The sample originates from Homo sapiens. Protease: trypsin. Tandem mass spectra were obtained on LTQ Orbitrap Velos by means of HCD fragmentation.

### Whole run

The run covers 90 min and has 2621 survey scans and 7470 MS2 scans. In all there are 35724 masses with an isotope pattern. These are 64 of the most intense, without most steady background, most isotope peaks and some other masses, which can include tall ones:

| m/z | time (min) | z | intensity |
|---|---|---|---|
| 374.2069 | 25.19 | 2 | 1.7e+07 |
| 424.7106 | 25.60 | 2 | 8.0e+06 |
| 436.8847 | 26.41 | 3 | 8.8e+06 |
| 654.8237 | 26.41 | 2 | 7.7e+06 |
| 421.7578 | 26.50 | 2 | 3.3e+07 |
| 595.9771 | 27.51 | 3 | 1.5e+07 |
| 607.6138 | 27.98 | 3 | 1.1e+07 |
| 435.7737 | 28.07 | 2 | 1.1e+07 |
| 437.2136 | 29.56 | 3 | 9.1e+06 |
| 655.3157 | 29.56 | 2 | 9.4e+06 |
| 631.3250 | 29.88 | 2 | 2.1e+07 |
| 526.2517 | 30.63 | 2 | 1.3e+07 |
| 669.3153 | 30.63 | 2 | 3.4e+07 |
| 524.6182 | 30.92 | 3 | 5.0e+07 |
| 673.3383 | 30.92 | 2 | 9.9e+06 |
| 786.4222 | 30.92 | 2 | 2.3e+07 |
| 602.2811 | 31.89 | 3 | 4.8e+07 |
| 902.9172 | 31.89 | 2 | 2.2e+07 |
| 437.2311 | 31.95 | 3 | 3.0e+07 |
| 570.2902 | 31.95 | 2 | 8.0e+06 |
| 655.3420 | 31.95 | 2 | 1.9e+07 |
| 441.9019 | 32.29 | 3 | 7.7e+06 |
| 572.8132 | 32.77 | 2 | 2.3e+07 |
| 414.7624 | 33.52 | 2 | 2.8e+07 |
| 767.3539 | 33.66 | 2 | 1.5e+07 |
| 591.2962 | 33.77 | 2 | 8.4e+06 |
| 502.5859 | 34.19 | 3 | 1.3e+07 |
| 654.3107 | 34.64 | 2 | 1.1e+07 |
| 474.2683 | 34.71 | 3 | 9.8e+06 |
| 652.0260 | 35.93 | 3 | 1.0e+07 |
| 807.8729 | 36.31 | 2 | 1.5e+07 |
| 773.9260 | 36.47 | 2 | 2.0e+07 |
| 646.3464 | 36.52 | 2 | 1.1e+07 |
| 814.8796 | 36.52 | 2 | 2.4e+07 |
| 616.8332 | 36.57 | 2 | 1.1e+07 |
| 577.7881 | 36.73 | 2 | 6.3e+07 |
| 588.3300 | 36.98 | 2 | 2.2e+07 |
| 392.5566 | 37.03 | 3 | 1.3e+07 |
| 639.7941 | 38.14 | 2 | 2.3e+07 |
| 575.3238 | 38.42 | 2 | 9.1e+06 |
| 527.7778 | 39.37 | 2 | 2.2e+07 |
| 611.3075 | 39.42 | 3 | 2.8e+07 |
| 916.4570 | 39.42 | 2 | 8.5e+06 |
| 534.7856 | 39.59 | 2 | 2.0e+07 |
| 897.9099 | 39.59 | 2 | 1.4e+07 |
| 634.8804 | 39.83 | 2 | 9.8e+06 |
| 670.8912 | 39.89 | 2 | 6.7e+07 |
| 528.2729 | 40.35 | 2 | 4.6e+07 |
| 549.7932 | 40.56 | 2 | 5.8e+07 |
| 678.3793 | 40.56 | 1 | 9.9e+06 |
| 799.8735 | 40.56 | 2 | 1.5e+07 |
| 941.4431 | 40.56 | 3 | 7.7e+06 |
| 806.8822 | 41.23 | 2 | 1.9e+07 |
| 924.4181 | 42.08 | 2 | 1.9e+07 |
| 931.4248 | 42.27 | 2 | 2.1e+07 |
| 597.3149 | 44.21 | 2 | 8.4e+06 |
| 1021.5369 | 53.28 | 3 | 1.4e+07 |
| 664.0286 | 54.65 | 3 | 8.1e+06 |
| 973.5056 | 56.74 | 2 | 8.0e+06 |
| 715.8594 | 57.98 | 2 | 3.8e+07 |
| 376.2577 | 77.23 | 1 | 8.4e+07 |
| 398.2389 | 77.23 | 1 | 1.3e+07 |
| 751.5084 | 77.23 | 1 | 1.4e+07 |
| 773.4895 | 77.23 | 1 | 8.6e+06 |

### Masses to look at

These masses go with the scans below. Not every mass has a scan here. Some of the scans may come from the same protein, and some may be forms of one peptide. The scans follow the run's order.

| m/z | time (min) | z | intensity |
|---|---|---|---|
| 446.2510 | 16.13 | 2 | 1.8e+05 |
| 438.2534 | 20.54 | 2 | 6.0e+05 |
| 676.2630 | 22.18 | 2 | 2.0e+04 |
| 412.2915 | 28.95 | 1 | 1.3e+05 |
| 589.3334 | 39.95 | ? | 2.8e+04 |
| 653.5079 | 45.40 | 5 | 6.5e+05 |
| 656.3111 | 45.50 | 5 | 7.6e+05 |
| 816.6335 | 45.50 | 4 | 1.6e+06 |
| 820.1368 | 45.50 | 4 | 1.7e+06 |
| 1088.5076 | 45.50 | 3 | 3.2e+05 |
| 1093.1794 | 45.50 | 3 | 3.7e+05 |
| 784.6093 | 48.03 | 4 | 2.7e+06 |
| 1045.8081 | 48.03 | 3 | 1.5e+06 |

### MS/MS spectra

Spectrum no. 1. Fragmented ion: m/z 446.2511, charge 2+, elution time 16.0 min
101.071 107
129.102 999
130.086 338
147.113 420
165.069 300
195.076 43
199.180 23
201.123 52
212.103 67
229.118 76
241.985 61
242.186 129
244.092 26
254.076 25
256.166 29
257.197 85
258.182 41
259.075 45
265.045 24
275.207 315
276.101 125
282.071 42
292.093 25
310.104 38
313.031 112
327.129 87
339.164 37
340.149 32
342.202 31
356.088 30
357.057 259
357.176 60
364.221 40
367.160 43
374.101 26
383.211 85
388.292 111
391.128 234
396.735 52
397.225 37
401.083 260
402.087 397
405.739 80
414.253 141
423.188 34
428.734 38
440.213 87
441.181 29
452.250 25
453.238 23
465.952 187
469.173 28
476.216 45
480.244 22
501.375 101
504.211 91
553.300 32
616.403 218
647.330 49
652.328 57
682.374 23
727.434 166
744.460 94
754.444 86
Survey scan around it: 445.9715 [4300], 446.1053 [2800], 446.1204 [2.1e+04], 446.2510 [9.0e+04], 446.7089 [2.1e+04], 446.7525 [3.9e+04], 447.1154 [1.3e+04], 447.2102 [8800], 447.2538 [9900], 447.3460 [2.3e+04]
Fragment ions:
- 147.113: y1
- 275.207: y2
- 388.292: y3
- 501.375: y4
- 616.403: y5
- 744.460: y6
- 276.101: b2
- 391.128: b3
- 504.211: b4
- 129.102: y1-H2O
- 130.086: y1-NH3
- 257.197: y2-H2O
- 258.182: y2-NH3
- 727.434: y6-NH3
- 364.221: y6-NH3^2
- 212.103: b2-CH4SO
- 259.075: b2-NH3
- 327.129: b3-CH4SO
- 374.101: b3-NH3
- 440.213: b4-CH4SO
- 553.300: b5-CH4SO
- 476.216: a4
- 414.253: parent-CH4SO^2
- 342.202: DLL internal
- 357.176: QDL internal
- 101.071: Q immonium
What it could be:
1) M(+15.99)QDLLKK (99%)

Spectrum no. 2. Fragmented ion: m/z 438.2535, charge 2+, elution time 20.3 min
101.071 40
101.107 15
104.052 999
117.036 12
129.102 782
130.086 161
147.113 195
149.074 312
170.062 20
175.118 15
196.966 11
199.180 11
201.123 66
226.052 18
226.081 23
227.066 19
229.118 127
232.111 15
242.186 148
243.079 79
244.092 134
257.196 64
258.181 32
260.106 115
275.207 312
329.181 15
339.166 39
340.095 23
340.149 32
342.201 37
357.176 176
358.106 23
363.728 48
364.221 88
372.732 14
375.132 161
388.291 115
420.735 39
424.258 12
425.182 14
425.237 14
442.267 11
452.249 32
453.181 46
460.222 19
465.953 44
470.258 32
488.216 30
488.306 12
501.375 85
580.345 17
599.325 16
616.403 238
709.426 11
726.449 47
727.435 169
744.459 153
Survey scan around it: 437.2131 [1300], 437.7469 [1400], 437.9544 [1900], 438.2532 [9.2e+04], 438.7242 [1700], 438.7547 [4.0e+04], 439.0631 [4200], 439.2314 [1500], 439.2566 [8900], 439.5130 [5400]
Relative to scan 1, the neutral mass is about 16.00 Da lighter. Recurring here: scan 1's y1, y2, y3, y4, y5 and y6. Moved by the same mass: scan 1's b2 to 260.106, b3 to 375.132, b4 to 488.216.
Fragment ions:
- 147.113: y1
- 275.207: y2
- 388.291: y3
- 501.375: y4
- 616.403: y5
- 744.459: y6
- 372.732: y6^2
- 260.106: b2
- 375.132: b3
- 488.216: b4
- 129.102: y1-H2O
- 130.086: y1-NH3
- 257.196: y2-H2O
- 258.181: y2-NH3
- 726.449: y6-H2O
- 727.435: y6-NH3
- 363.728: y6-H2O^2
- 364.221: y6-NH3^2
- 243.079: b2-NH3
- 358.106: b3-NH3
- 232.111: a2
- 460.222: a4
- 201.123: DL-CO internal
- 229.118: DL internal
- 242.186: LK internal
- 244.092: QD internal
- 342.201: DLL internal
- 357.176: QDL internal
- 470.258: QDLL internal
- 101.071: Q immonium
- 101.107: K immonium
- 104.052: M immonium
What it could be:
1) MQDLLKK (99%)

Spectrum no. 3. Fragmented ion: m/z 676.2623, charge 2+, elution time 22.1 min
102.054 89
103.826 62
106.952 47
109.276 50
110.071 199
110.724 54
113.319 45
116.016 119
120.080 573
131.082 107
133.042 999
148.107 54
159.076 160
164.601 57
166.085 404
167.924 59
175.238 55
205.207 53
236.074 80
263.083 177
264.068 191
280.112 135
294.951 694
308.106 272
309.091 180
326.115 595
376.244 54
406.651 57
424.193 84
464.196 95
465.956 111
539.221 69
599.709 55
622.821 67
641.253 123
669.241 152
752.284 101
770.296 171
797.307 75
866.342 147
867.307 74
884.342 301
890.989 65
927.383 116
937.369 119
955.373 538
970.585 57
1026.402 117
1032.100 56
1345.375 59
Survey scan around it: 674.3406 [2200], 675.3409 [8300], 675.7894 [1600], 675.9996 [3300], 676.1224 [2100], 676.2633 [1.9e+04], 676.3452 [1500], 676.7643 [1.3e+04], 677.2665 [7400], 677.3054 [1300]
Fragment ions:
- 166.085: y1
- 326.115: y2
- 159.076: b2
- 669.241: b6
- 770.296: b7
- 884.342: b8
- 955.373: b9
- 1026.402: b10
- 308.106: y2-H2O
- 752.284: b7-H2O
- 866.342: b8-H2O
- 867.307: b8-NH3
- 937.369: b9-H2O
- 131.082: a2
- 641.253: a6
- 927.383: a9
- 424.193: HTNA internal
- 102.054: E immonium
- 110.071: H immonium
- 120.080: F immonium
- 133.042: C(cam) immonium
What it could be:
1) ASEEDHTNAAC(+57.02)F (99%)

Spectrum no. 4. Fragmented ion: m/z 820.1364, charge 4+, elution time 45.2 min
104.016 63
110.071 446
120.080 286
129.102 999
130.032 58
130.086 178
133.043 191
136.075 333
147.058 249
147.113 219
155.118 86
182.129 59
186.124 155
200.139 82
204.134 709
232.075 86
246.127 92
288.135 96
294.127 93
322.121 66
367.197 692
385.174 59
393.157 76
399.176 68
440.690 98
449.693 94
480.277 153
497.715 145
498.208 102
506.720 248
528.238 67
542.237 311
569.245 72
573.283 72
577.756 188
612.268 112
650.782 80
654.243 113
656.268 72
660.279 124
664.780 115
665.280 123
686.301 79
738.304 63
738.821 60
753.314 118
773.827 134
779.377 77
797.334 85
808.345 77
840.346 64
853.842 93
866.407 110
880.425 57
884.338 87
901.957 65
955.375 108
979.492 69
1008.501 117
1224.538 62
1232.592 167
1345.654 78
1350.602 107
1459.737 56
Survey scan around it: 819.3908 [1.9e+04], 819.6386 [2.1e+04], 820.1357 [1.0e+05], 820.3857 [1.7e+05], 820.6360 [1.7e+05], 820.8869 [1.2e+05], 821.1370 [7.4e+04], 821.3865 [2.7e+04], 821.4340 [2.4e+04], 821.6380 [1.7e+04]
Fragment ions:
- 147.113: y1
- 204.134: y2
- 367.197: y3
- 480.277: y4
- 1008.501: y9
- 573.283: y10^2
- 1232.592: y11
- 1345.654: y12
- 901.957: y16^2
- 200.139: b2
- 660.279: b6
- 797.334: b7
- 399.176: b7^2
- 449.693: b8^2
- 506.720: b9^2
- 542.237: b10^2
- 577.756: b11^2
- 664.780: b12^2
- 738.304: b13^2
- 773.827: b14^2
- 853.842: b15^2
- 129.102: y1-H2O
- 130.086: y1-NH3
- 186.124: y2-H2O
- 182.129: b2-H2O
- 528.238: b5-NH3
- 440.690: b8-H2O^2
- 497.715: b9-H2O^2
- 498.208: b9-NH3^2
- 569.245: b11-NH3^2
- 656.268: b12-NH3^2
- 232.075: AC(+57.02) internal
- 294.127: C(+71.04)F-CO internal
- 322.121: C(+71.04)F internal
- 393.157: AC(+71.04)F internal
- 110.071: H immonium
- 120.080: F immonium
- 133.043: C(cam) immonium
- 136.075: Y immonium
- 665.280: b12^2 M+1
What it could be:
1) KASEEDHTNAAC(+71.04)FAC(+57.02)ILLSHGEENVIYGK (90%)

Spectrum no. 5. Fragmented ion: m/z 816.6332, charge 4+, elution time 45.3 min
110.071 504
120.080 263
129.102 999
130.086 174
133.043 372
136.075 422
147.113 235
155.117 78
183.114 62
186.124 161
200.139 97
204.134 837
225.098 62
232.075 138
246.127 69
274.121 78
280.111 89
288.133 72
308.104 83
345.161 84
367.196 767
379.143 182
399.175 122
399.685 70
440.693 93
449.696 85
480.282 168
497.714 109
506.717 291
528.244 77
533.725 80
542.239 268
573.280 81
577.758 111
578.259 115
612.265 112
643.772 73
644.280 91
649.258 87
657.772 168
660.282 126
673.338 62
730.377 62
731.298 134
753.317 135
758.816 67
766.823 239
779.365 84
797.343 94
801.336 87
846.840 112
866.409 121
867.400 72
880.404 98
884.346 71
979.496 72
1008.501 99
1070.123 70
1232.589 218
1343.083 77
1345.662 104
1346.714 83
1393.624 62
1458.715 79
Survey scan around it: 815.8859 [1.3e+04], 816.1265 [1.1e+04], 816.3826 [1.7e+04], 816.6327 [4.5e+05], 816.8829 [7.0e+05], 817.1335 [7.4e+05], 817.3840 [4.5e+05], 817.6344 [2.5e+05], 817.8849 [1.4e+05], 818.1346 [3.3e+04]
Against scan 4, the neutral mass is about 14.01 Da lighter. Recurring here: scan 4's y1, y2, y3, y4, y9, y10^2, y11 and y12. Shifted by that mass, divided by the ion's charge: scan 4's b12^2 to 657.772, b13^2 to 731.298, b14^2 to 766.823, b15^2 to 846.840.
Fragment ions:
- 147.113: y1
- 204.134: y2
- 367.196: y3
- 480.282: y4
- 1008.501: y9
- 573.280: y10^2
- 1232.589: y11
- 1345.662: y12
- 673.338: y12^2
- 200.139: b2
- 660.282: b6
- 797.343: b7
- 399.175: b7^2
- 449.696: b8^2
- 506.717: b9^2
- 542.239: b10^2
- 577.758: b11^2
- 657.772: b12^2
- 731.298: b13^2
- 766.823: b14^2
- 846.840: b15^2
- 1343.083: b24^2
- 129.102: y1-H2O
- 130.086: y1-NH3
- 186.124: y2-H2O
- 183.114: b2-NH3
- 440.693: b8-H2O^2
- 497.714: b9-H2O^2
- 533.725: b10-NH3^2
- 649.258: b12-NH3^2
- 225.098: SH internal
- 232.075: AC(+57.02) internal
- 246.127: C(+57.02)I-CO internal
- 274.121: C(+57.02)I internal
- 280.111: C(+57.02)F-CO internal
- 308.104: C(+57.02)F internal
- 345.161: AC(+57.02)I internal
- 379.143: AC(+57.02)F internal
- 110.071: H immonium
- 120.080: F immonium
- 133.043: C(cam) immonium
- 136.075: Y immonium
- 578.259: b11^2 M+1
What it could be:
1) KASEEDHTNAAC(+57.02)FAC(+57.02)ILLSHGEENVIYGK (99%)

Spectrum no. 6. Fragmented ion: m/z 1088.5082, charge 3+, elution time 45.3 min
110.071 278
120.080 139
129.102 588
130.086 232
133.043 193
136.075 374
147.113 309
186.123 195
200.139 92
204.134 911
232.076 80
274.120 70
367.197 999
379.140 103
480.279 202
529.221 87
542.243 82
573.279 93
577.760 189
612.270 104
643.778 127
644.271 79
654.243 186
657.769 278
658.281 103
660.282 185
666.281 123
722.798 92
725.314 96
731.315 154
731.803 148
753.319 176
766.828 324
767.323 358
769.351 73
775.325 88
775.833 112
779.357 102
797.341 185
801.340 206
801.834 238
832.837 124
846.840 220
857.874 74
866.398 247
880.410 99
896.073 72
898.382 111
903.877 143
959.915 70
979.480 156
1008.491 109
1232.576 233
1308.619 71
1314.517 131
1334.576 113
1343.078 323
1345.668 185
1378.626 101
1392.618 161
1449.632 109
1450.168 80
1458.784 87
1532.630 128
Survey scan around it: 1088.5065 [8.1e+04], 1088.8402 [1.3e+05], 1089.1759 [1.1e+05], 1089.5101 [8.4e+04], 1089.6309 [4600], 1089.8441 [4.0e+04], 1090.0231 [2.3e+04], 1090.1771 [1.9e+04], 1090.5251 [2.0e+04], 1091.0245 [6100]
Same neutral mass as scan 5, in a different charge state and at about the same time. Shared peaks include scan 5's y1, y2, y3, y4, y9, y10^2, y11 and y12.
Fragment ions:
- 147.113: y1
- 204.134: y2
- 367.197: y3
- 480.279: y4
- 1008.491: y9
- 573.279: y10^2
- 1232.576: y11
- 1345.668: y12
- 1458.784: y13
- 200.139: b2
- 660.282: b6
- 797.341: b7
- 898.382: b8
- 542.243: b10^2
- 577.760: b11^2
- 1314.517: b12
- 657.769: b12^2
- 731.315: b13^2
- 1532.630: b14
- 766.828: b14^2
- 846.840: b15^2
- 959.915: b17^2
- 1343.078: b24^2
- 1392.618: b25^2
- 129.102: y1-H2O
- 130.086: y1-NH3
- 186.123: y2-H2O
- 722.798: b13-NH3^2
- 1334.576: b24-NH3^2
- 769.351: a7
- 232.076: AC(+57.02) internal
- 274.120: C(+57.02)I internal
- 379.140: AC(+57.02)F internal
- 110.071: H immonium
- 120.080: F immonium
- 133.043: C(cam) immonium
- 136.075: Y immonium
- 767.323: b14^2 M+1
What it could be:
1) KASEEDHTNAAC(+57.02)FAC(+57.02)ILLSHGEENVIYGK (99%)

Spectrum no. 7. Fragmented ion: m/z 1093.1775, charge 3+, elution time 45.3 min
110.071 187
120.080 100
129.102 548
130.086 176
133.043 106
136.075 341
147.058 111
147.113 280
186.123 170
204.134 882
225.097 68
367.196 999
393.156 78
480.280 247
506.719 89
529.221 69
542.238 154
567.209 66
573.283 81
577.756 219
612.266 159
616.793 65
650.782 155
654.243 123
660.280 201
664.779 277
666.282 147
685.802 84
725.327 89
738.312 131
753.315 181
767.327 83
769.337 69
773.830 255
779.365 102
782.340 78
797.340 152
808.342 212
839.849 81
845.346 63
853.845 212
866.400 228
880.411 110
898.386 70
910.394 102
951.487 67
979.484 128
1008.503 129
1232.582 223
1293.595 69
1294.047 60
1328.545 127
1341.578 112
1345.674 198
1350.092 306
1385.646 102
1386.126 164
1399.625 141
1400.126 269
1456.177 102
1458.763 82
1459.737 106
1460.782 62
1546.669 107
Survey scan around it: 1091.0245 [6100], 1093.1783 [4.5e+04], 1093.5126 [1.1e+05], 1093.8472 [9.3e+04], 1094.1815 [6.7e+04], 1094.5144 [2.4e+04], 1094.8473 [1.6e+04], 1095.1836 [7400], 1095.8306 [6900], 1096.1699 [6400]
Same neutral mass as scan 4, in a different charge state and at about the same time. Recurring here: that scan's y1, y2, y3, y4, y9, y10^2, y11 and y12.
Fragment ions:
- 147.113: y1
- 204.134: y2
- 367.196: y3
- 480.280: y4
- 951.487: y8
- 1008.503: y9
- 573.283: y10^2
- 1232.582: y11
- 616.793: y11^2
- 1345.674: y12
- 1458.763: y13
- 660.280: b6
- 797.340: b7
- 898.386: b8
- 506.719: b9^2
- 542.238: b10^2
- 577.756: b11^2
- 1328.545: b12
- 664.779: b12^2
- 738.312: b13^2
- 1546.669: b14
- 773.830: b14^2
- 853.845: b15^2
- 910.394: b16^2
- 1350.092: b24^2
- 1399.625: b25^2
- 1456.177: b26^2
- 129.102: y1-H2O
- 130.086: y1-NH3
- 186.123: y2-H2O
- 1341.578: b24-NH3^2
- 225.097: SH internal
- 393.156: AC(+71.04)F internal
- 110.071: H immonium
- 120.080: F immonium
- 133.043: C(cam) immonium
- 136.075: Y immonium
- 1400.126: b25^2 M+1
What it could be:
1) KASEEDHTNAAC(+71.04)FAC(+57.02)ILLSHGEENVIYGK (90%)

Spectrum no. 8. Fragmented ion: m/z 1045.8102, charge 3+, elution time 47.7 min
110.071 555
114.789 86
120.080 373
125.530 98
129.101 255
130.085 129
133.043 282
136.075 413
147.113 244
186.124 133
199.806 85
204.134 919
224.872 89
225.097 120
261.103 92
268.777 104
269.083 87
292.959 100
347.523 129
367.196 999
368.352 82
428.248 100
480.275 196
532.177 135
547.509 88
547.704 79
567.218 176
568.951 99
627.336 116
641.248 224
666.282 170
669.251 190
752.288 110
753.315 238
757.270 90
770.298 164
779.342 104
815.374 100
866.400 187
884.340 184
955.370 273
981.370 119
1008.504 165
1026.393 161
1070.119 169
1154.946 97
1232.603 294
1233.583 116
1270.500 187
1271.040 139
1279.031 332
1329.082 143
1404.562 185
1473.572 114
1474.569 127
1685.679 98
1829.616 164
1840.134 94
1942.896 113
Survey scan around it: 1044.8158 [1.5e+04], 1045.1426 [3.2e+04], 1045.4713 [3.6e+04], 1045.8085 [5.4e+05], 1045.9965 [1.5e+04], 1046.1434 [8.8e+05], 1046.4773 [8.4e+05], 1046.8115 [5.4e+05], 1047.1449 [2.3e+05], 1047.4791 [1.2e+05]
Against scan 6, this peptide measures about 128.09 Da lighter. Recurring here: scan 6's y1, y2, y3, y4, y9 and y11. Shifted by that mass, divided by the ion's charge: that scan's b7 to 669.251 (b6 here), b8 to 770.298 (b7 here), b14 to 1404.562 (b13 here), b24^2 to 1279.031 (b23^2 here).
Fragment ions:
- 147.113: y1
- 204.134: y2
- 367.196: y3
- 480.275: y4
- 1008.504: y9
- 1232.603: y11
- 669.251: b6
- 770.298: b7
- 884.340: b8
- 955.370: b9
- 1026.393: b10
- 1404.562: b13
- 1279.031: b23^2
- 129.101: y1-H2O
- 130.085: y1-NH3
- 186.124: y2-H2O
- 752.288: b7-H2O
- 641.248: a6
- 225.097: SH internal
- 110.071: H immonium
- 120.080: F immonium
- 133.043: C(cam) immonium
- 136.075: Y immonium
What it could be:
1) ASEEDHTNAAC(+57.02)FAC(+57.02)ILLSHGEENVIYGK (90%)

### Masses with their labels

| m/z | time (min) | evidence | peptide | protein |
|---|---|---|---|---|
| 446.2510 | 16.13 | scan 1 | M(+15.99)QDLLKK | CASP7 |
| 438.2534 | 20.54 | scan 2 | MQDLLKK | CASP7 |
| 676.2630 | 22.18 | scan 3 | ASEEDHTNAAC(+57.02)F | CASP7 |
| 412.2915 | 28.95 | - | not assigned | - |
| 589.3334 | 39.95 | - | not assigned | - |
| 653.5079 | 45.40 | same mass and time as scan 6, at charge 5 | KASEEDHTNAAC(+57.02)FAC(+57.02)ILLSHGEENVIYGK | CASP7 |
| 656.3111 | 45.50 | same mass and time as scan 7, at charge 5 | KASEEDHTNAAC(+71.04)FAC(+57.02)ILLSHGEENVIYGK | CASP7 |
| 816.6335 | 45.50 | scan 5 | KASEEDHTNAAC(+57.02)FAC(+57.02)ILLSHGEENVIYGK | CASP7 |
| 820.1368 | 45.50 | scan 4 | KASEEDHTNAAC(+71.04)FAC(+57.02)ILLSHGEENVIYGK | CASP7 |
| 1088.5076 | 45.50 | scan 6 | KASEEDHTNAAC(+57.02)FAC(+57.02)ILLSHGEENVIYGK | CASP7 |
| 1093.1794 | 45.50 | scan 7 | KASEEDHTNAAC(+71.04)FAC(+57.02)ILLSHGEENVIYGK | CASP7 |
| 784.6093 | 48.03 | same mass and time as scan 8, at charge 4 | ASEEDHTNAAC(+57.02)FAC(+57.02)ILLSHGEENVIYGK | CASP7 |
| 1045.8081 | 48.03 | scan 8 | ASEEDHTNAAC(+57.02)FAC(+57.02)ILLSHGEENVIYGK | CASP7 |

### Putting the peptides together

- Scans 1, 2, 3, 4, 5, 6, 7 and 8: 4 peptides of Caspase-7 (CASP7, P55210). These scans cover residues 119-153 of its 303 residues.